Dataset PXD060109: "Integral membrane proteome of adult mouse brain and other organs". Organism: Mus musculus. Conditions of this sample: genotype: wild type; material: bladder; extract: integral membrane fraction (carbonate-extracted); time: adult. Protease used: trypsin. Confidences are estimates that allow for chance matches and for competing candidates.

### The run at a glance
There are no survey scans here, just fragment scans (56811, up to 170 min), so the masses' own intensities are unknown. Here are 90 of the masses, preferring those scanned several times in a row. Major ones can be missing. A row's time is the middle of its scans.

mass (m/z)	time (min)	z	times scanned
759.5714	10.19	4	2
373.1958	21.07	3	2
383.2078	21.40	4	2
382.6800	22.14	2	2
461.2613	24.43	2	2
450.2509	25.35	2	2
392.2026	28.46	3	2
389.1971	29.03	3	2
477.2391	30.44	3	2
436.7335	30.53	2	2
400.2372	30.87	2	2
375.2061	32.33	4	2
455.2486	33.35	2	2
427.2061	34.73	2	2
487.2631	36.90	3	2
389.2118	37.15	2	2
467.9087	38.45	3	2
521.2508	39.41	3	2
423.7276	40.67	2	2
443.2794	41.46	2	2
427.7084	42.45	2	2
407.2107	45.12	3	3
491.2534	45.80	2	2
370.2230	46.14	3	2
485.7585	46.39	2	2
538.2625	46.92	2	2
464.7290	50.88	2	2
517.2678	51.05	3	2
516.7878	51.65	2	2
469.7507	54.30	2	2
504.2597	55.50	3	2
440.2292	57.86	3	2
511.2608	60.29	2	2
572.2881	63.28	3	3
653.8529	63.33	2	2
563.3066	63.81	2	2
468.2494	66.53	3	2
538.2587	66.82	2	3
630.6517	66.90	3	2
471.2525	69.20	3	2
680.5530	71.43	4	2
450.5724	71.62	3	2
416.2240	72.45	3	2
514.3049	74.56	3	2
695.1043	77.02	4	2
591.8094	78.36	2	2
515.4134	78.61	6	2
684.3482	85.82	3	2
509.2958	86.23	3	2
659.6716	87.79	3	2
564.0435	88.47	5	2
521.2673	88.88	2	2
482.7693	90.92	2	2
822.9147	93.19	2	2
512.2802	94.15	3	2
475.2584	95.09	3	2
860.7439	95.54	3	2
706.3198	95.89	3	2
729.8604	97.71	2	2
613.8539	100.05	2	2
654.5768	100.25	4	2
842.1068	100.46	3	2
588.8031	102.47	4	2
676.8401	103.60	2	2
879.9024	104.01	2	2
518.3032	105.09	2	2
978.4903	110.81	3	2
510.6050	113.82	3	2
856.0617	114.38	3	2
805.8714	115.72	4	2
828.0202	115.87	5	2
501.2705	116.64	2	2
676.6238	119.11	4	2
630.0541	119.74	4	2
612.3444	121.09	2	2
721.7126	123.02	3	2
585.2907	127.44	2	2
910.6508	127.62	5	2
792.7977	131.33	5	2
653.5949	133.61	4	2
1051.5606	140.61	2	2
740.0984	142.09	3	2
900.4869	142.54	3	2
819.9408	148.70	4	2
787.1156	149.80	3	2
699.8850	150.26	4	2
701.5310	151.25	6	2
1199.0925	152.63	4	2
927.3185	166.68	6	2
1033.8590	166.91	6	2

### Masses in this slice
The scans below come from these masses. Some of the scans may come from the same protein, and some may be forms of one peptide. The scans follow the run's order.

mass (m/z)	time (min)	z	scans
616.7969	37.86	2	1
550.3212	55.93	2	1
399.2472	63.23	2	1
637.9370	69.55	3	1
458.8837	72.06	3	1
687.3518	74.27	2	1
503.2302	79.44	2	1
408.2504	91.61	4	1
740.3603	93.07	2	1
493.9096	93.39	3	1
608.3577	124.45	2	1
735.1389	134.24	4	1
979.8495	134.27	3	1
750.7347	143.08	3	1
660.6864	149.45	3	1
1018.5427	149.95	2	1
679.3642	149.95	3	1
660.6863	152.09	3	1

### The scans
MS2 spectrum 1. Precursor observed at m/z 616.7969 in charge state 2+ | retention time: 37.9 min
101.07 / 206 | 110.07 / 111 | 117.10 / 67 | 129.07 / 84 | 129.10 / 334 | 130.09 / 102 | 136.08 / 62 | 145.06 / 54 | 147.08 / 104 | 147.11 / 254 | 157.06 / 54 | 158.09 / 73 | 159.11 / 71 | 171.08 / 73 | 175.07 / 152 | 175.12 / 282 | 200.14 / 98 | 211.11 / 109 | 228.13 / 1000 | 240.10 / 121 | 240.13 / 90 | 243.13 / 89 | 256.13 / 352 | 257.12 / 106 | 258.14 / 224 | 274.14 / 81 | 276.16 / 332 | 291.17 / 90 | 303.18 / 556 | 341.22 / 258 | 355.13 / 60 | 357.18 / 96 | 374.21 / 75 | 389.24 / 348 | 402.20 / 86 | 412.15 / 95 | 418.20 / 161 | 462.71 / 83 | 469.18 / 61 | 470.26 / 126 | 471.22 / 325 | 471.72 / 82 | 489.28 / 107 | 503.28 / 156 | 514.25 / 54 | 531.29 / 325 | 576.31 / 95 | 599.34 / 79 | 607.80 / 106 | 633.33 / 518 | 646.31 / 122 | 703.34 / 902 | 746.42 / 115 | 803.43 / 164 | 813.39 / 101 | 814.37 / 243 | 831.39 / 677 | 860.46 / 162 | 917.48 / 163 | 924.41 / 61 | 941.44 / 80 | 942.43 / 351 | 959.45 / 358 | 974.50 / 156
Labelled peaks: y1 +R (175.12); y3 +GA (303.18); y4 +D (418.20); y5 +L (531.29); y6 +D (646.31); y7 +G (703.34); y8 +Q (831.39); y9 +Q (959.45); b2 +SS (175.07); b3 +V (274.14); b4 +Q (402.20); y1-NH3 (158.09); y8-H2O (813.39); y8-NH3 (814.37); y9-H2O (941.44); y9-NH3 (942.43); y9-H2O(2+) (471.22); y9-NH3(2+) (471.72); b2-H2O (157.06); b3-H2O (256.13); a2 (147.08); int(GA) (129.07); int(VQ-CO) (200.14); int(VQ) (228.13); int(QQ) (257.12); int(LDGA) (357.18); Q immonium (101.07)
Best match: SSVQQGDLDGAR 99%
From: Trafficking regulator of GLUT4 1 (Trarg1, Q8C838)

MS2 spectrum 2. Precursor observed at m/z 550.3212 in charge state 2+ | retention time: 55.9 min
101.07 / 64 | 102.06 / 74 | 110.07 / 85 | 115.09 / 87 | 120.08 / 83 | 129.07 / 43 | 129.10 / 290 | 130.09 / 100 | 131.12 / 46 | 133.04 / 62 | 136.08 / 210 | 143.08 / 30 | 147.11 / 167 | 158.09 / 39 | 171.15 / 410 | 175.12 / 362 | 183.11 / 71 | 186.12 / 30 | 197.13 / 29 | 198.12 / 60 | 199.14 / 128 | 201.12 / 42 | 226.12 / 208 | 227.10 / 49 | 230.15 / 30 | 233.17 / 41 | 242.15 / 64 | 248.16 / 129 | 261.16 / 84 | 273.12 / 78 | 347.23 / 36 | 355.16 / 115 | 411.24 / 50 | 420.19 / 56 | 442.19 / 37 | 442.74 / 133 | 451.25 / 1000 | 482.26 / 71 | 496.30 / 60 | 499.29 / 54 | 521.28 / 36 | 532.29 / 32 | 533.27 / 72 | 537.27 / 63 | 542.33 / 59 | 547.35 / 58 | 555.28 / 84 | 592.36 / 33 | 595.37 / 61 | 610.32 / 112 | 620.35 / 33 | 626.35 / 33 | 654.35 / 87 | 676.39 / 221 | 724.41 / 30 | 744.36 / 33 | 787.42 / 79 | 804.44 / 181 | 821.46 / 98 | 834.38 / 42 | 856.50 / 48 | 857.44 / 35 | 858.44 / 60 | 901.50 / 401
Labelled peaks: y1 +K (147.11); y2 +T (248.16); y3 +V (347.23); y5 +SL (547.35); y6 +E (676.39); y7 +Q (804.44); y8 +P (901.50); y8(2+) (451.25); b2 +VV (199.14); y1-H2O (129.10); y1-NH3 (130.09); y2-H2O (230.15); y7-NH3 (787.42); y8-NH3(2+) (442.74); a2 (171.15); int(SL-H2O) (183.11); int(VP) (197.13); int(PQ-CO) (198.12); int(SL) (201.12); int(PQ) (226.12); int(PQE) (355.16); int(PQESL) (555.28); int(PQESLV) (654.35); Q immonium (101.07); E immonium (102.06)
Best match: VVPQESLVTK 99%
From: Prominin-2 (Prom2, Q3UUY6)

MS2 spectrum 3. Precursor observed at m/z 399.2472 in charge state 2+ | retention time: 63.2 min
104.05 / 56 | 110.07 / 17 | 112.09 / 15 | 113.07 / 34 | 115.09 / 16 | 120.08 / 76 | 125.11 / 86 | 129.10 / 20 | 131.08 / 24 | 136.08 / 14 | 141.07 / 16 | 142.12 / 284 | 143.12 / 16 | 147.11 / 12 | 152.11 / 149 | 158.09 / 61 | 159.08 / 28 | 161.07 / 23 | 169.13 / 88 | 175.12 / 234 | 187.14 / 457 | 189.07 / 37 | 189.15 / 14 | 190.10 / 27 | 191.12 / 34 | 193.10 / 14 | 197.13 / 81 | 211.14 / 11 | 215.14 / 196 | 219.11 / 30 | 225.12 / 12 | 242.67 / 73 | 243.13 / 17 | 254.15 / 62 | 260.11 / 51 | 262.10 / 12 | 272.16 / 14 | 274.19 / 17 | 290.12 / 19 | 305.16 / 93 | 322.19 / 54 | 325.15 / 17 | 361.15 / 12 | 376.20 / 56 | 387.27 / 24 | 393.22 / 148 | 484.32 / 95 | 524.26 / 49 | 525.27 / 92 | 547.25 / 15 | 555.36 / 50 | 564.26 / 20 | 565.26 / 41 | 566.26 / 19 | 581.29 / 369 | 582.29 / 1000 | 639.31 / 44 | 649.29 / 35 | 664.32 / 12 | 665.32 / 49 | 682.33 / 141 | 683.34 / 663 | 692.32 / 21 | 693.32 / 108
Labelled peaks: y1 +R (175.12); y2 +V (274.19); y3 +L (387.27); y4 +P (484.32); y4(2+) (242.67); y5 +A (555.36); b2 +EL (243.13); y1-NH3 (158.09); b2-H2O (225.12); a2 (215.14); R-NH3 immonium (112.09)
Best match: ELAPLVR 90%
From: Prominin-2 (Prom2, Q3UUY6)

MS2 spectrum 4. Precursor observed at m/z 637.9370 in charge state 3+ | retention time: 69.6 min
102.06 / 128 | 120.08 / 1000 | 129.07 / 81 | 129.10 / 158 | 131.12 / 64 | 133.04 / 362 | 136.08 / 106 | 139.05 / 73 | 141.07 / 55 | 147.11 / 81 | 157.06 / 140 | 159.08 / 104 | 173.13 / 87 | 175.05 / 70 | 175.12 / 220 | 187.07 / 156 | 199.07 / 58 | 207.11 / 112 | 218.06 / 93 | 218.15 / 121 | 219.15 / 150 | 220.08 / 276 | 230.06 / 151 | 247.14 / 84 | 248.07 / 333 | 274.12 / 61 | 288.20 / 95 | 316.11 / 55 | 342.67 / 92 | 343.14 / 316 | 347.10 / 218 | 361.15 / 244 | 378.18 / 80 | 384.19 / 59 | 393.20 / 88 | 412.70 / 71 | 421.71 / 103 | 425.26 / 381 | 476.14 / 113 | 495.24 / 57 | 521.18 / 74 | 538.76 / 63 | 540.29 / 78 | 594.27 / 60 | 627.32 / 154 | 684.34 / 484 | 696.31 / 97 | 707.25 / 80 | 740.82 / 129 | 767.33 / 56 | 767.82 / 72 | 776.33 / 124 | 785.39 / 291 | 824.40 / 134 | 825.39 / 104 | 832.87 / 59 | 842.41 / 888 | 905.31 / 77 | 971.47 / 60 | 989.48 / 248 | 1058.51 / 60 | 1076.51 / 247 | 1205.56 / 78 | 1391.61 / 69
Labelled peaks: y1 +R (175.12); y2 +L (288.20); y3 +H (425.26); y4 +D (540.29); y5 +S (627.32); y6 +G (684.34); y6(2+) (342.67); y7 +T (785.39); y7(2+) (393.20); y8 +G (842.41); y8(2+) (421.71); y9 +F (989.48); y9(2+) (495.24); y10 +S (1076.51); y10(2+) (538.76); y11 +E (1205.56); y13 +GE (1391.61); y13(2+) (696.31); y14(2+) +C[Carbamidomethyl] (776.33); y15(2+) +L (832.87); b2 +C[Carbamidomethyl]S (248.07); b3 +L (361.15); b4 +C[Carbamidomethyl] (521.18); b6 +GE (707.25); y7-H2O(2+) (384.19); y8-H2O (824.40); y8-H2O(2+) (412.70); y9-H2O (971.47); y10-H2O (1058.51); y11-H2O(2+) (594.27); y14-NH3(2+) (767.82); b2-H2O (230.06); b3-H2O (343.14); b8-H2O (905.31); a1 (133.04); a2 (220.08); int(GT-H2O) (141.07); int(GT) (159.08); int(GE) (187.07); int(C[Carbamidomethyl]G) (218.06); int(LC[Carbamidomethyl]) (274.12); int(GEE) (316.11); int(C[Carbamidomethyl]GE) (347.10); int(C[Carbamidomethyl]GEE) (476.14); E immonium (102.06); F immonium (120.08)
Best match: C[Carbamidomethyl]SLC[Carbamidomethyl]GEESFGTGSDHLR 99%
From: Phosphoglucomutase-like protein 5 (Pgm5, Q8BZF8)

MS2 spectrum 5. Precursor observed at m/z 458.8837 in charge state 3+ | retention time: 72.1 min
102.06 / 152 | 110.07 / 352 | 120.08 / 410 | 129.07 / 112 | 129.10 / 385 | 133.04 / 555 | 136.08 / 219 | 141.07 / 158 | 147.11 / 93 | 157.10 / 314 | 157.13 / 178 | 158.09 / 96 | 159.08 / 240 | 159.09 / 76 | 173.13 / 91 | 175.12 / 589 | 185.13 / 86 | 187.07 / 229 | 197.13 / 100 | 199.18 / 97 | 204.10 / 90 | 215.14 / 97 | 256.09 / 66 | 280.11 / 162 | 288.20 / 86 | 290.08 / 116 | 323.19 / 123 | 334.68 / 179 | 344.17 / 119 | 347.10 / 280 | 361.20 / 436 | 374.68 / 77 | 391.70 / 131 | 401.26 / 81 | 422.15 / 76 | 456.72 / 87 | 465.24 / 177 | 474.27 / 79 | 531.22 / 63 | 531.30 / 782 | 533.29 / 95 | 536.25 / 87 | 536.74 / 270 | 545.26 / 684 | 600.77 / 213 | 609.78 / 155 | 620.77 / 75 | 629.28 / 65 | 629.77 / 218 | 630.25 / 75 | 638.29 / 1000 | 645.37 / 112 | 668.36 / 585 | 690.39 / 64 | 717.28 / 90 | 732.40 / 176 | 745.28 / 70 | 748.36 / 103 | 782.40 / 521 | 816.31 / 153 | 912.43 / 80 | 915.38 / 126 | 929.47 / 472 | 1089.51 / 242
Labelled peaks: y1 +R (175.12); y2 +W (361.20); y4 +AV (531.30); y5 +H (668.36); y5(2+) (334.68); y6 +N (782.40); y6(2+) (391.70); y7 +F (929.47); y7(2+) (465.24); y8 +C[Carbamidomethyl] (1089.51); y8(2+) (545.26); y9(2+) +E (609.78); y10(2+) +G (638.29); b2 +VG (157.10); b8 (915.38); b10(2+) +VW (600.77); y1-NH3 (158.09); y2-NH3 (344.17); y7-NH3(2+) (456.72); y8-NH3(2+) (536.74); y10-H2O(2+) (629.28); y10-NH3(2+) (629.77); a2 (129.10); int(GE-CO) (159.08); int(GE) (187.07); int(EC[Carbamidomethyl]) (290.08); int(GEC[Carbamidomethyl]) (347.10); int(C[Carbamidomethyl]FN) (422.15); E immonium (102.06); H immonium (110.07); F immonium (120.08); C(cam) immonium (133.04); W immonium (159.09)
Best match: VGEC[Carbamidomethyl]FNHAVWR 99%
From: Phosphatidylinositol-3-phosphatase SAC1 (Sacm1l, Q9EP69)

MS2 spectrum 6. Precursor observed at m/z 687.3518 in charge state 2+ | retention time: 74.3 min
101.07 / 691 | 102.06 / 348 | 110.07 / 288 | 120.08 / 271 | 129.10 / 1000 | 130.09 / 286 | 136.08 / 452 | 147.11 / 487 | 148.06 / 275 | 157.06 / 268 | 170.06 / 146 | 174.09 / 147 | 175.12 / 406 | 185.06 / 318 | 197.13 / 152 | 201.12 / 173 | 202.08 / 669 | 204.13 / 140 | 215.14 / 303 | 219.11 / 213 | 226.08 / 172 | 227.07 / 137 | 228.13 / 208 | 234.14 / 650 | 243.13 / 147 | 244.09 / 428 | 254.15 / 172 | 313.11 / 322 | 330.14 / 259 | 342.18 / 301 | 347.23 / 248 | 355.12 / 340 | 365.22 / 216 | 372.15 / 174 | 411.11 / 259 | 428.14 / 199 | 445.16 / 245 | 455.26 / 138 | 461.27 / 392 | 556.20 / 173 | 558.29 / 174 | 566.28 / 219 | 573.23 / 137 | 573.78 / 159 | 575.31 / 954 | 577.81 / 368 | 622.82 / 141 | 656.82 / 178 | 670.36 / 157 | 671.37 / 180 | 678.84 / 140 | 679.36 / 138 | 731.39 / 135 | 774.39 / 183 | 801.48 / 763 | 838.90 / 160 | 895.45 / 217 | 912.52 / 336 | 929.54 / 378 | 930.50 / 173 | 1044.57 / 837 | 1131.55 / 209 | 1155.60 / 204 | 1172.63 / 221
Labelled peaks: y1 +K (147.11); y2 +S (234.14); y3 +L (347.23); y4 +N (461.27); y5 +N (575.31); y7 +IL (801.48); y8 +Q (929.54); y9 +D (1044.57); y10 +Q (1172.63); b2 +SN (202.08); b3 +Q (330.14); b4 +D (445.16); b5 +Q (573.23); y1-H2O (129.10); y1-NH3 (130.09); y5-NH3 (558.29); y6-NH3 (671.37); y8-NH3 (912.52); y10-NH3 (1155.60); y10-H2O(2+) (577.81); b2-NH3 (185.06); b3-NH3 (313.11); b4-NH3 (428.14); b5-NH3 (556.20); a2 (174.09); precursor-NH3(2+) (678.84); int(LS) (201.12); int(LN) (228.13); int(QD) (244.09); int(LNN) (342.18); int(QDQ) (372.15); int(ILNN) (455.26); Q immonium (101.07)
Best match: SNQDQILNNLSK 99%
From: Procollagen C-endopeptidase enhancer 1 (Pcolce, Q61398)

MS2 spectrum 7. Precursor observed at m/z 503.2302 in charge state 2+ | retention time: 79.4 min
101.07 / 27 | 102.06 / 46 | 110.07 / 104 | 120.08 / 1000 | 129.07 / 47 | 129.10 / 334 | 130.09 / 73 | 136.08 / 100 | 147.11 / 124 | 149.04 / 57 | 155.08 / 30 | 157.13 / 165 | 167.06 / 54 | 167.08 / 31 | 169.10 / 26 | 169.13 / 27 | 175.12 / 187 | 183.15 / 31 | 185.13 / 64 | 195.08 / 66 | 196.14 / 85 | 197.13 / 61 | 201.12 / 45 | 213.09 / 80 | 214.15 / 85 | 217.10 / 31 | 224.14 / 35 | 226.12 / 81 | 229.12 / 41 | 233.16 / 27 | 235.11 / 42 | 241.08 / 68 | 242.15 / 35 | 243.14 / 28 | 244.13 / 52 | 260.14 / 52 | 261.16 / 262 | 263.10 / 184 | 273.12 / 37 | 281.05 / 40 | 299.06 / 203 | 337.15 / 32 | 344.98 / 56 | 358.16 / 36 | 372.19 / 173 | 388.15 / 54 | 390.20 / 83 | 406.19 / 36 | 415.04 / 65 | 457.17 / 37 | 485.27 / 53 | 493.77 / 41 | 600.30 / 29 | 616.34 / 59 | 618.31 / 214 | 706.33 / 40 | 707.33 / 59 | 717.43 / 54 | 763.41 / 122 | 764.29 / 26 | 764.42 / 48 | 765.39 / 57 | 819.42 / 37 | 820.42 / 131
Labelled peaks: y1 +K (147.11); y2 +N (261.16); y3 +E (390.20); y5 +DL (618.31); b2 +[Gln->pyro-Glu]-QE (241.08); b3 +F (388.15); y1-H2O (129.10); y1-NH3 (130.09); y2-NH3 (244.13); y3-H2O (372.19); y4-H2O (485.27); y5-H2O (600.30); a2 (213.09); int(DL-CO) (201.12); int(DL) (229.12); int(FD-CO) (235.11); int(LE) (243.14); int(FD) (263.10); int(DLE) (358.16); Q immonium (101.07); E immonium (102.06); F immonium (120.08)
Best match: [Gln->pyro-Glu]-QEFDLENK 98%
From: Phosphoglucomutase-like protein 5 (Pgm5, Q8BZF8)

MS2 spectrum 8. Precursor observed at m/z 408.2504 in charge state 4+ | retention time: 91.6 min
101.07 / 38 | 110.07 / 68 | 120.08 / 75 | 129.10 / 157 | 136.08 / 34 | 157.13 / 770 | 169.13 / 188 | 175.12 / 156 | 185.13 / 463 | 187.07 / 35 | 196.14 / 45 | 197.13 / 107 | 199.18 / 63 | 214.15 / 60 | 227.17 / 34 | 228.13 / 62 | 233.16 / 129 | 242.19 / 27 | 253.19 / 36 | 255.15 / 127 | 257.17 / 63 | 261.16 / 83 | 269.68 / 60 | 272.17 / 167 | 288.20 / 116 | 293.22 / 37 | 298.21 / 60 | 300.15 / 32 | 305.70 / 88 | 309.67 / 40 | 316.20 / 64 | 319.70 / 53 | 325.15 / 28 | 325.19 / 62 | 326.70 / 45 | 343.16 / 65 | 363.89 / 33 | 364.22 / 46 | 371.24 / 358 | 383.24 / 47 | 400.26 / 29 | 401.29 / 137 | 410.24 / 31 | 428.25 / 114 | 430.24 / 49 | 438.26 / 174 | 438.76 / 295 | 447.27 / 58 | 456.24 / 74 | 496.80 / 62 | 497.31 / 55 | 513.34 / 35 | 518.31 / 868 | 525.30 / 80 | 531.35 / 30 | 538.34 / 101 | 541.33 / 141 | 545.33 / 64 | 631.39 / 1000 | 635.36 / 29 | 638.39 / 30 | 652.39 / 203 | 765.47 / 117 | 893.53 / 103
Labelled peaks: y1 +R (175.12); y2 +L (288.20); y3 +I (401.29); y4 +H (538.34); y4(2+) (269.68); y5 +N (652.39); y5(2+) (326.70); y6 +I (765.47); y6(2+) (383.24); y7 +Q (893.53); y7(2+) (447.27); y8(2+) +V (496.80); y9(2+) +P (545.33); y9(3+) (363.89); b2 +LK (242.19); b4 +GE (428.25); b5 +L (541.33); b6 +P (638.39); b6(2+) (319.70); y4-NH3(2+) (261.16); y5-NH3 (635.36); y7-NH3(2+) (438.76); b4-H2O (410.24); a4 (400.26); a5 (513.34); int(GEL) (300.15); int(PVQ) (325.19); Q immonium (101.07); H immonium (110.07)
Best match: LKGELPVQINHILR 99%
From: Prominin-2 (Prom2, Q3UUY6)

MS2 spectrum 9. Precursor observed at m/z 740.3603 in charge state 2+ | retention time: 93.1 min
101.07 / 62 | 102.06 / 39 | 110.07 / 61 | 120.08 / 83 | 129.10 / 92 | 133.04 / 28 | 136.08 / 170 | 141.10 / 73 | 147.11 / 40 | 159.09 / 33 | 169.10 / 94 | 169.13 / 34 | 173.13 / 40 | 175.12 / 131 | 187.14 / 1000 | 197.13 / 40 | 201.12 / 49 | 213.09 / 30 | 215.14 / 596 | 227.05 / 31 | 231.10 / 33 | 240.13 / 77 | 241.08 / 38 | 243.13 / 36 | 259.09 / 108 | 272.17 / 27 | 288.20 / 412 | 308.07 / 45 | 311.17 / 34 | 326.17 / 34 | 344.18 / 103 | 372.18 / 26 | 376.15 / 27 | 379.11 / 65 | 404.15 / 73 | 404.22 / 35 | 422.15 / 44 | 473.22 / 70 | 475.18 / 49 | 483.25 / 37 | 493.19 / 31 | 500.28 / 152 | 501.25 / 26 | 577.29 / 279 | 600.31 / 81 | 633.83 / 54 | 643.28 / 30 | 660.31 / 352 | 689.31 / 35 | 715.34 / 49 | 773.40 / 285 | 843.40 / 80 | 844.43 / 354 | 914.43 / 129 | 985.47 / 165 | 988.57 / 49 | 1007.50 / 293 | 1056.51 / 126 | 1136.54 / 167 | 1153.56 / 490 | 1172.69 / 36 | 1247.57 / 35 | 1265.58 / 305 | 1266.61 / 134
Labelled peaks: y1 +R (175.12); y2 +L (288.20); y4 +PD (500.28); y5 +C[Carbamidomethyl] (660.31); y6 +I (773.40); y7 +A (844.43); y8 +Y (1007.50); y9 +E (1136.54); y10 +E (1265.58); b2 +TI (215.14); b3 +E (344.18); b4 +E (473.22); y4-NH3 (483.25); y5-NH3 (643.28); y10-H2O (1247.57); b2-H2O (197.13); b3-H2O (326.17); b6-H2O (689.31); a2 (187.14); int(PD) (213.09); int(EE-CO) (231.10); int(EE-H2O) (241.08); int(IE) (243.13); int(EE) (259.09); int(IEE) (372.18); int(EEY) (422.15); int(EEYA) (493.19); E immonium (102.06); C(cam) immonium (133.04); Y immonium (136.08)
Best match: TIEEYAIC[Carbamidomethyl]PDLR 99%
From: Phosphoglucomutase-like protein 5 (Pgm5, Q8BZF8)
Probable co-eluting peptide: TILPAAAQDVYYR, charge 2, m/z 740.89; its peaks: y4 (600.31); y5 (715.34); y6 (843.40); y7 (914.43); y8 (985.47); y9 (1056.51); y10 (1153.56)

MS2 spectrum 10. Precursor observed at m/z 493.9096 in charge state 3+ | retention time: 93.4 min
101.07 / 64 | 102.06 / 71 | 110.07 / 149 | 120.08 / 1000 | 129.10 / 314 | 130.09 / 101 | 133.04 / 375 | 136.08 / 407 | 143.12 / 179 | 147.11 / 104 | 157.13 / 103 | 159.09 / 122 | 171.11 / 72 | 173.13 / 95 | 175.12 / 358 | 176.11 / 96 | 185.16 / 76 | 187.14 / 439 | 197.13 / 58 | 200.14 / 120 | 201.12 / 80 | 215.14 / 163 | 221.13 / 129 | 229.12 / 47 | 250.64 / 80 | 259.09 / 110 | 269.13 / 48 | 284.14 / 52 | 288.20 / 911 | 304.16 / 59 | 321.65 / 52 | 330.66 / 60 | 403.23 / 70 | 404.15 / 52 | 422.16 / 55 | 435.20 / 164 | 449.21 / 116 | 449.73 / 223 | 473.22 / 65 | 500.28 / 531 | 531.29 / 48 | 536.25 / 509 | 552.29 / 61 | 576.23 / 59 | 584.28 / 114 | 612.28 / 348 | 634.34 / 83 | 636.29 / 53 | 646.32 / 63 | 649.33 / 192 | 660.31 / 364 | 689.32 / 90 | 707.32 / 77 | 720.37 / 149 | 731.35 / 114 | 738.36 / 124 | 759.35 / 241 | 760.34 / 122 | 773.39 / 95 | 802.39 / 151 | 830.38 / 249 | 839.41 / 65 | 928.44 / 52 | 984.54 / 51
Same neutral mass as scan 9, in a different charge state and at about the same time. Recurring here: scan 9's b2, b4, y1, y2, y4, y5 and y6.
Labelled peaks: y1 +R (175.12); y2 +L (288.20); y3 +D (403.23); y4 +P (500.28); y4(2+) (250.64); y5 +C[Carbamidomethyl] (660.31); y5(2+) (330.66); y6 +I (773.39); b2 +TI (215.14); b4 +EE (473.22); b5 +Y (636.29); b6 +A (707.32); y5-H2O(2+) (321.65); b2-H2O (197.13); b6-H2O (689.32); a2 (187.14); int(EEY-H2O) (404.15); int(EEY) (422.16); E immonium (102.06); C(cam) immonium (133.04); Y immonium (136.08)
Best match: TIEEYAIC[Carbamidomethyl]PDLR 99%
From: Phosphoglucomutase-like protein 5 (Pgm5, Q8BZF8)
Probable co-eluting peptide: REYYFAITMER, charge 3, m/z 493.57; its peaks: y2 (304.16); y3 (435.20); b3 (449.21); y4 (536.25); b4 (612.28); y5 (649.33); y6 (720.37); b5 (759.35); b6 (830.38)

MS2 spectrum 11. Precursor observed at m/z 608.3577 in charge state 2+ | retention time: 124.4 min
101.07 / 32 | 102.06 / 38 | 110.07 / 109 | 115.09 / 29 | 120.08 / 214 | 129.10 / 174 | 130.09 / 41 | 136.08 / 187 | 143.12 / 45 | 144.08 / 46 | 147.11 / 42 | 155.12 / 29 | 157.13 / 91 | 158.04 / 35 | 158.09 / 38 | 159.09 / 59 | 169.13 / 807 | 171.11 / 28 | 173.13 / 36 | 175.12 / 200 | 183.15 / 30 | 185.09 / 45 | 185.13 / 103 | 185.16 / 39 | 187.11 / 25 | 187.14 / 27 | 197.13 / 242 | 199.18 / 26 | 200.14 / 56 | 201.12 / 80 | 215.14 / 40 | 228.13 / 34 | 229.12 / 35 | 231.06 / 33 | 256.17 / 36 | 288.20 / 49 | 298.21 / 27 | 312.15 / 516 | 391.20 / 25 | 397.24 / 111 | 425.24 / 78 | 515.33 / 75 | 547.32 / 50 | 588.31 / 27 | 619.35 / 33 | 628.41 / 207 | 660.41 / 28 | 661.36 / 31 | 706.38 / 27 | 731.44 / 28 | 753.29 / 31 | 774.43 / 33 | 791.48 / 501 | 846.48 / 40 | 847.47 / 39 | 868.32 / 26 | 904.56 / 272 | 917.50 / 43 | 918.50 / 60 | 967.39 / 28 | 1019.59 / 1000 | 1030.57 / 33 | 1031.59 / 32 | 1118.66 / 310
Labelled peaks: y1 +R (175.12); y2 +L (288.20); y4 +NL (515.33); y5 +L (628.41); y6 +Y (791.48); y7 +I (904.56); y8 +D (1019.59); y9 +V (1118.66); b2 +PV (197.13); b3 +D (312.15); b4 +I (425.24); b5 +Y (588.31); y1-NH3 (158.09); a2 (169.13); a4 (397.24); int(LN-CO) (200.14); int(DI-CO) (201.12); int(LN) (228.13); int(DI) (229.12); int(YLN) (391.20); Y immonium (136.08)
Best match: PVDIYLNLLR 99%
From: Phosphoglucomutase-like protein 5 (Pgm5, Q8BZF8)

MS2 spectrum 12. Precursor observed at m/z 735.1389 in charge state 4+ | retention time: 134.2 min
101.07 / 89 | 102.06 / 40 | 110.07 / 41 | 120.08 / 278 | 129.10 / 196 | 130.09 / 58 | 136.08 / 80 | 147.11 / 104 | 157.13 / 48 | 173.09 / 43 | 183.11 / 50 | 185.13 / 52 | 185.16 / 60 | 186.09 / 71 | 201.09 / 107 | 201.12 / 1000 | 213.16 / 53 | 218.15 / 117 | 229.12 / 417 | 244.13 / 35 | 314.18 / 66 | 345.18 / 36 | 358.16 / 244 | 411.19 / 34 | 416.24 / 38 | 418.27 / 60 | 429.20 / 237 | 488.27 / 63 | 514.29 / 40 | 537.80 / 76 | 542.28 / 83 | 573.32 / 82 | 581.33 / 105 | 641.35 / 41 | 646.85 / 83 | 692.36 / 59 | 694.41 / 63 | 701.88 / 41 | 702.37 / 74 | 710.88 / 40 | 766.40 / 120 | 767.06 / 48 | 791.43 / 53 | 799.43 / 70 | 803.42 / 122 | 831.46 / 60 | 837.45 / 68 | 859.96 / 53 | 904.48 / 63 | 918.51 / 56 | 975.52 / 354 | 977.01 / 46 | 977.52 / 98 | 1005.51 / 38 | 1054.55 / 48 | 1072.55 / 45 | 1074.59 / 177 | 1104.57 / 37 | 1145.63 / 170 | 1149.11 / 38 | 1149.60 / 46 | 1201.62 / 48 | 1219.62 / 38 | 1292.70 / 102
Labelled peaks: y1 +K (147.11); y2 +A (218.15); y4 +SI (418.27); y5 +Y (581.33); y6 +I (694.41); y7 +H (831.46); y7(2+) (416.24); y8 +S (918.51); y9 +G (975.52); y9(2+) (488.27); y10 +V (1074.59); y10(2+) (537.80); y11 +A (1145.63); y11(2+) (573.32); y12 +F (1292.70); y12(2+) (646.85); y13(2+) +Q (710.88); y15(2+) +GQ (803.42); y16(2+) +I (859.96); y18(2+) +SF (977.01); y21(3+) +TDK (766.40); y22(3+) +V (799.43); b2 +DL (229.12); b3 +E (358.16); b4 +A (429.20); b5 +L (542.28); b6 +V (641.35); b10 (1072.55); b11 +F (1219.62); y1-H2O (129.10); y1-NH3 (130.09); y13-H2O(2+) (701.88); y13-NH3(2+) (702.37); b4-H2O (411.19); b10-H2O (1054.55); b11-H2O (1201.62); a2 (201.12); a5 (514.29); int(AL-CO) (157.13); int(EA-CO) (173.09); int(AL) (185.13); int(LV-CO) (185.16); int(GQ) (186.09); int(EA) (201.09); int(LV) (213.16); int(DK) (244.13); int(TDK) (345.18); Q immonium (101.07); E immonium (102.06); H immonium (110.07); F immonium (120.08); Y immonium (136.08); y18(2+) iso1 (977.52)
Best match: DLEALVTDKSFIGQQFAVGSHIYSIAK 99%
From: Phosphoglucomutase-like protein 5 (Pgm5, Q8BZF8)

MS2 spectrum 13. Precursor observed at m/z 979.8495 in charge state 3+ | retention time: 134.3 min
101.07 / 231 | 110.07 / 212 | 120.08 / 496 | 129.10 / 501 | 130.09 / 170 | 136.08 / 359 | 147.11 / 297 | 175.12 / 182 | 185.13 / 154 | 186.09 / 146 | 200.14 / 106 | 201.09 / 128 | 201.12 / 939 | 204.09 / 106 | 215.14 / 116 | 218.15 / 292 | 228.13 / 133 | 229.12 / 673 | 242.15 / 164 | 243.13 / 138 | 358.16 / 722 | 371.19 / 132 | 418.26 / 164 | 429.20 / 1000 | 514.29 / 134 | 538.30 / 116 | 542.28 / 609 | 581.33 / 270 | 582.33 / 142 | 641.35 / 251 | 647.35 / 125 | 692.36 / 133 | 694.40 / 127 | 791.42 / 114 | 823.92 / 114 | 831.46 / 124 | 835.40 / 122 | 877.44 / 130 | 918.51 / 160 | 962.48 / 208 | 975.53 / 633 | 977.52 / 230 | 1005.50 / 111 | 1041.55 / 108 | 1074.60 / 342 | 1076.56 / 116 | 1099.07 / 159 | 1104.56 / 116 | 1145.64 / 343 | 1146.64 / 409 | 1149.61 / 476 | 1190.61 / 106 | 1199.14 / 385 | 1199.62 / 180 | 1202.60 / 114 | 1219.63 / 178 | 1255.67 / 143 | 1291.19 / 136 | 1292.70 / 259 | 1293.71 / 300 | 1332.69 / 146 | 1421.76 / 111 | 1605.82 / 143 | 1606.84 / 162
Same neutral mass as scan 12, at another charge and at about the same time. Recurring here: that scan's y5, y6, y7, y8, y9, y10, y11 and y12.
Labelled peaks: y1 +K (147.11); y2 +A (218.15); y4 +SI (418.26); y5 +Y (581.33); y6 +I (694.40); y7 +H (831.46); y8 +S (918.51); y9 +G (975.53); y10 +V (1074.60); y11 +A (1145.64); y12 +F (1292.70); y15 +GQQ (1605.82); b2 +DL (229.12); b3 +E (358.16); b4 +A (429.20); b5 +L (542.28); b6 +V (641.35); b11 (1219.63); b12 +I (1332.69); y1-H2O (129.10); y1-NH3 (130.09); y2-H2O (200.14); b11-NH3 (1202.60); a2 (201.12); a5 (514.29); int(AL) (185.13); int(GQ) (186.09); int(EA) (201.09); int(LE-CO) (215.14); int(AVG) (228.13); int(LE) (243.13); Q immonium (101.07); H immonium (110.07); F immonium (120.08); Y immonium (136.08); y11 iso1 (1146.64); y12 iso1 (1293.71)
Best match: DLEALVTDKSFIGQQFAVGSHIYSIAK 99%
From: Phosphoglucomutase-like protein 5 (Pgm5, Q8BZF8)

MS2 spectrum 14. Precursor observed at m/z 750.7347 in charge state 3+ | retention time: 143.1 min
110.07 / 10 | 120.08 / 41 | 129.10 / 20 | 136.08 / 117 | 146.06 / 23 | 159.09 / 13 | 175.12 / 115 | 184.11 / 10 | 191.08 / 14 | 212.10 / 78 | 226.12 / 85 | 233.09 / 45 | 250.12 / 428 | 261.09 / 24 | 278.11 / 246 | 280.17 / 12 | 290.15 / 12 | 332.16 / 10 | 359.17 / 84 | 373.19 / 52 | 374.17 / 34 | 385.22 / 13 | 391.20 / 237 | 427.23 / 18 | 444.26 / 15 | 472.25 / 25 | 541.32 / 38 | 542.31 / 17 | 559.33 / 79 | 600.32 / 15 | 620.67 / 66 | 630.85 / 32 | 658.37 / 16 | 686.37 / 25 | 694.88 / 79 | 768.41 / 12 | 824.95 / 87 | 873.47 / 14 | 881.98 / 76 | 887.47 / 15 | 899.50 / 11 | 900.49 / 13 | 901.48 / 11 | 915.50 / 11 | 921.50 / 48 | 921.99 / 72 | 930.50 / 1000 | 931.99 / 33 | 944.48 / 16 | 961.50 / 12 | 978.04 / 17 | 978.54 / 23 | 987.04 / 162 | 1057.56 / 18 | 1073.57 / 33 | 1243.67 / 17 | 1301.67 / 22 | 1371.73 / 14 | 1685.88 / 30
Labelled peaks: y1 +R (175.12); y2 +D (290.15); y4 +LR (559.33); y4(2+) (280.17); y8 (961.50); y11(2+) +SVL (630.85); y12(2+) +Q (694.88); y14(2+) +FI (824.95); y15(2+) +N (881.98); y16(2+) +P (930.50); y16(3+) (620.67); y17(2+) +L (987.04); y17(3+) (658.37); b2 +NY (278.11); b3 +L (391.20); y4-H2O (541.32); y6-H2O(2+) (385.22); y8-NH3 (944.48); y8-H2O(2+) (472.25); y9-NH3 (1057.56); y11-NH3 (1243.67); y12-NH3 (1371.73); y12-NH3(2+) (686.37); y15-NH3(2+) (873.47); y16-H2O(2+) (921.50); y16-NH3(2+) (921.99); y17-H2O(2+) (978.04); y17-NH3(2+) (978.54); b2-NH3 (261.09); b3-H2O (373.19); b3-NH3 (374.17); a2 (250.12); int(PN-CO) (184.11); int(PN) (212.10); int(PNF) (359.17); int(PNFIQ) (600.32); F immonium (120.08); Y immonium (136.08)
Best match: NYLPNFIQSVLSSIDLRDR 99%
From: Phosphoglucomutase-like protein 5 (Pgm5, Q8BZF8)

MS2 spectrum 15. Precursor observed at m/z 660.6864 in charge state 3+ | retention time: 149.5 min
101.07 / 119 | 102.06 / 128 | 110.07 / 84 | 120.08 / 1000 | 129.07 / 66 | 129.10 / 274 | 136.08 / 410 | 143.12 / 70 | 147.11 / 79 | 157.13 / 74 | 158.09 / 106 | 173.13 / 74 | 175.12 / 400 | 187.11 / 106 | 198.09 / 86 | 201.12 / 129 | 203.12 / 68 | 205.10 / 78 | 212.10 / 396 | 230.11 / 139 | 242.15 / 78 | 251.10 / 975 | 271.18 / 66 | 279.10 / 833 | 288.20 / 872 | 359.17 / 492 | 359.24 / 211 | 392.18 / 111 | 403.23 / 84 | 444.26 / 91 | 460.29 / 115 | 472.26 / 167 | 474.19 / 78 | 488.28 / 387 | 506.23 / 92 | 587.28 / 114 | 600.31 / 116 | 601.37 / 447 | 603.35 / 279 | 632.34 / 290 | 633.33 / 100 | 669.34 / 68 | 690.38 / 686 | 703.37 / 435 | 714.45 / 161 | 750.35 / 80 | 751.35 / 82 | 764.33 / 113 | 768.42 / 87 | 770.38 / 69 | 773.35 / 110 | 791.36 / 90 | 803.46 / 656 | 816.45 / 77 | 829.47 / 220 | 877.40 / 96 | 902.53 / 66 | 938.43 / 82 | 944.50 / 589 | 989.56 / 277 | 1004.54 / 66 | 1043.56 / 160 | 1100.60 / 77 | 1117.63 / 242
Labelled peaks: y1 +R (175.12); y2 +L (288.20); y3 +D (403.23); y5 +SI (603.35); y6 +S (690.38); y7 +L (803.46); y8 +V (902.53); y9 +S (989.56); y10 +Q (1117.63); b2 +N[Deamidated]Y (279.10); b3 +L (392.18); b6 +PNF (750.35); y1-NH3 (158.09); y2-NH3 (271.18); y10-NH3 (1100.60); a2 (251.10); int(LS-CO) (173.13); int(SV) (187.11); int(LS) (201.12); int(PN) (212.10); int(IQ) (242.15); int(PNF) (359.17); int(LPNF) (472.26); int(PNFIQ) (600.31); Q immonium (101.07); F immonium (120.08); Y immonium (136.08)
Best match: N[Deamidated]YLPNFIQSVLSSIDLR 95%
From: Phosphoglucomutase-like protein 5 (Pgm5, Q8BZF8)

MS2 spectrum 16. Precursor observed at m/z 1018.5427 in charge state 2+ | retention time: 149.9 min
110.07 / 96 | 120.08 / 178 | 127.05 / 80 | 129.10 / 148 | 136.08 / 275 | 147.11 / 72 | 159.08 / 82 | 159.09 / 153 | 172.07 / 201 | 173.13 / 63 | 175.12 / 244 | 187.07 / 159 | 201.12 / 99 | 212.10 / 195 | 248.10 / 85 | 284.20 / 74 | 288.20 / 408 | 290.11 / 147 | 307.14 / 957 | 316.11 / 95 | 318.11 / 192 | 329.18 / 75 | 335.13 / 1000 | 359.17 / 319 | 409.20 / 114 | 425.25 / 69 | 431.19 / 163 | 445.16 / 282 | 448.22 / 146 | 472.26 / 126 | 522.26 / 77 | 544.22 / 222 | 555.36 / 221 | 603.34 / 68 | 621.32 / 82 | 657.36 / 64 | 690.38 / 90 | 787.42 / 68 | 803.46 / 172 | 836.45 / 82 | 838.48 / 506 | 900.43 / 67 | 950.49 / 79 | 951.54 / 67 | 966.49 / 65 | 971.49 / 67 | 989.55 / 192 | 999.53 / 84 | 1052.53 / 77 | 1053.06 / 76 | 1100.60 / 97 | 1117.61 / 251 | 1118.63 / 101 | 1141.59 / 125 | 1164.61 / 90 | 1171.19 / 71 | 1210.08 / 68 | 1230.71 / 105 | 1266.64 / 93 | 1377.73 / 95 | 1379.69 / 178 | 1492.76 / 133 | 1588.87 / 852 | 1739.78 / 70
Relative to scan 15, this peptide measures about 56.03 Da heavier. Recurring here: that scan's y1, y2, y5, y6, y7, y9 and y10. Moved by the same mass: scan 15's b2 to 335.13, b3 to 448.22.
Labelled peaks: y1 +R (175.12); y2 +L (288.20); y5 +SID (603.34); y6 +S (690.38); y7 +L (803.46); y9 +SV (989.55); y10 +Q (1117.61); y11 +I (1230.71); y14 +PNF (1588.87); b1 +[Carbamidomethyl]-N (172.07); b2 +Y (335.13); b3 +L (448.22); y10-NH3 (1100.60); b2-NH3 (318.11); b3-NH3 (431.19); a2 (307.14); int(LS-CO) (173.13); int(LS) (201.12); int(PN) (212.10); int(IQS) (329.18); int(PNF) (359.17); int(LPNF) (472.26); F immonium (120.08); Y immonium (136.08)
Best match: [Carbamidomethyl]-NYLPNFIQSVLSSIDLR 85% / something unlisted 15%
From: Phosphoglucomutase-like protein 5 (Pgm5, Q8BZF8)

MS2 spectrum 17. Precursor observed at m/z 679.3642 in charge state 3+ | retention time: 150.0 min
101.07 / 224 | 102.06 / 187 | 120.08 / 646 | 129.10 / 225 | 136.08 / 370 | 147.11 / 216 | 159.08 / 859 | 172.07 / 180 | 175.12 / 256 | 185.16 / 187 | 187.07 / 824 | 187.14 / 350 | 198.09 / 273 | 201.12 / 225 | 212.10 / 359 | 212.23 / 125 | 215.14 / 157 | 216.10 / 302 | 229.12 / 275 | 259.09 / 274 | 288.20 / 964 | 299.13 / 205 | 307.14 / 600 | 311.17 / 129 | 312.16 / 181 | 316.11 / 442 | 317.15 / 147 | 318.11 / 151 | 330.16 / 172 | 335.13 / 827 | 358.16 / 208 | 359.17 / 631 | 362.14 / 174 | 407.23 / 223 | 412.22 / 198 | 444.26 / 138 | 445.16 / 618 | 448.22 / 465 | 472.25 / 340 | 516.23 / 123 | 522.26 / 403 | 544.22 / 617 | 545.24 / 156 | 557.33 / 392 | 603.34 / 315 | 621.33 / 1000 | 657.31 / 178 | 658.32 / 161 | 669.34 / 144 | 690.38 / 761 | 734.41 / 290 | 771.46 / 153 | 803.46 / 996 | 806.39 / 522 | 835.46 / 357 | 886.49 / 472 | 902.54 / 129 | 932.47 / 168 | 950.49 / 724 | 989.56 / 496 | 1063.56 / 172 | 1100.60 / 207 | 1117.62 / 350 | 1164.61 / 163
Same neutral mass as scan 16, at another charge and at about the same time. The peaks in common include that scan's b3, y1, y2, y5, y6, y7, y9 and y10.
Labelled peaks: y1 +R (175.12); y2 +L (288.20); y5 +SID (603.34); y6 +S (690.38); y7 +L (803.46); y8 +V (902.54); y9 +S (989.56); y10 +Q (1117.62); b1 +[Carbamidomethyl]-N (172.07); b2 +Y (335.13); b3 +L (448.22); b6 +PNF (806.39); y10-NH3 (1100.60); b2-NH3 (318.11); a2 (307.14); int(PNF) (359.17); int(LPNF) (472.25); Q immonium (101.07); F immonium (120.08); Y immonium (136.08)
Best match: [Carbamidomethyl]-NYLPNFIQSVLSSIDLR 90%
From: Phosphoglucomutase-like protein 5 (Pgm5, Q8BZF8)

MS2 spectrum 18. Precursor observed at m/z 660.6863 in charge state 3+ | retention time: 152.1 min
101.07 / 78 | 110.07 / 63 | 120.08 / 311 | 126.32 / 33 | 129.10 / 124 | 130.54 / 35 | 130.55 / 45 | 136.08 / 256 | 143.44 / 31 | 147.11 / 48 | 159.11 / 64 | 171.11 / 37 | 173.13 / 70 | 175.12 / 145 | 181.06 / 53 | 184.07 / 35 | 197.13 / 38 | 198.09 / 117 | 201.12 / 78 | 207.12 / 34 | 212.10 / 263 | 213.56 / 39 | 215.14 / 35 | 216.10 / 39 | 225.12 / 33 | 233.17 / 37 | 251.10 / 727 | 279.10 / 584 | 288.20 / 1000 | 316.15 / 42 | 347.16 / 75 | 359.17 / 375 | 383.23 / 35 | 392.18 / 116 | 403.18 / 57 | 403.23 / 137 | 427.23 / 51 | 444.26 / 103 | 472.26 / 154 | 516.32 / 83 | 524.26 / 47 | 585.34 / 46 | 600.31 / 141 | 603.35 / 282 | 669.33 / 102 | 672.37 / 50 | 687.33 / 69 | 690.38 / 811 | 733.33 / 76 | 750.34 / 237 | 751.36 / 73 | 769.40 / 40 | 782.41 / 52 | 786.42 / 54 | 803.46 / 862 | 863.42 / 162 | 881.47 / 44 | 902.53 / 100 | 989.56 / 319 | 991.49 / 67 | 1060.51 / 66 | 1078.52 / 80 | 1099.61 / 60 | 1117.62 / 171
Same precursor as scan 15, but 3 min later. The peaks in common include scan 15's y2, y3, y5, y6, y7, y8, y9 and y10.
Labelled peaks: y1 +R (175.12); y2 +L (288.20); y3 +D (403.23); y4 +I (516.32); y5 +S (603.35); y6 +S (690.38); y7 +L (803.46); y8 +V (902.53); y9 +S (989.56); y10 +Q (1117.62); b2 +N[Deamidated]Y (279.10); b3 +L (392.18); b6 +PNF (750.34); b7 +I (863.42); b8 +Q (991.49); b9 +S (1078.52); y5-H2O (585.34); y6-H2O (672.37); y7-NH3 (786.42); y10-H2O (1099.61); b6-NH3 (733.33); b9-H2O (1060.51); a2 (251.10); int(LS-CO) (173.13); int(QS-H2O) (198.09); int(LS) (201.12); int(PN) (212.10); int(QS) (216.10); int(SID) (316.15); int(PNF) (359.17); int(LPNF) (472.26); int(PNFIQ) (600.31); Q immonium (101.07); F immonium (120.08); Y immonium (136.08)
Best match: N[Deamidated]YLPNFIQSVLSSIDLR 98%
From: Phosphoglucomutase-like protein 5 (Pgm5, Q8BZF8)

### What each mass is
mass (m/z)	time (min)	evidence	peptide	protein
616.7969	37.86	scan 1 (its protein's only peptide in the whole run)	SSVQQGDLDGAR	Trarg1 (rests on one peptide)
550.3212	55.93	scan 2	VVPQESLVTK	Prom2
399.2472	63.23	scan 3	ELAPLVR	Prom2
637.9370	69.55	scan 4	C[Carbamidomethyl]SLC[Carbamidomethyl]GEESFGTGSDHLR	Pgm5
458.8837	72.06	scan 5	VGEC[Carbamidomethyl]FNHAVWR	Sacm1l
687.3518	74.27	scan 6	SNQDQILNNLSK	Pcolce
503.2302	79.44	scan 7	[Gln->pyro-Glu]-QEFDLENK	Pgm5
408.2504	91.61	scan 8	LKGELPVQINHILR	Prom2
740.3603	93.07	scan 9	TIEEYAIC[Carbamidomethyl]PDLR	Pgm5
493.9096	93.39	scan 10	TIEEYAIC[Carbamidomethyl]PDLR	Pgm5
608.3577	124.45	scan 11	PVDIYLNLLR	Pgm5
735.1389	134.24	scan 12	DLEALVTDKSFIGQQFAVGSHIYSIAK	Pgm5
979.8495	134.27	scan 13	DLEALVTDKSFIGQQFAVGSHIYSIAK	Pgm5
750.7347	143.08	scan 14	NYLPNFIQSVLSSIDLRDR	Pgm5
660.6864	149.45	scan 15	N[Deamidated]YLPNFIQSVLSSIDLR	Pgm5
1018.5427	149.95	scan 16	[Carbamidomethyl]-NYLPNFIQSVLSSIDLR	Pgm5
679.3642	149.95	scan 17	[Carbamidomethyl]-NYLPNFIQSVLSSIDLR	Pgm5
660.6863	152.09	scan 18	N[Deamidated]YLPNFIQSVLSSIDLR	Pgm5

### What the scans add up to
- Scans 2, 3 and 8: 3 peptides of Prominin-2 (Prom2, Q3UUY6). These scans cover residues 49-55, 674-683 and 712-725 of its 835 residues.
- Scans 4, 7, 9, 10, 11, 12, 13, 14, 15, 16, 17 and 18: 7 peptides of Phosphoglucomutase-like protein 5 (Pgm5, Q8BZF8). These scans cover residues 39-57, 158-169, 178-185, 196-205, 376-392 and 449-475 of its 567 residues.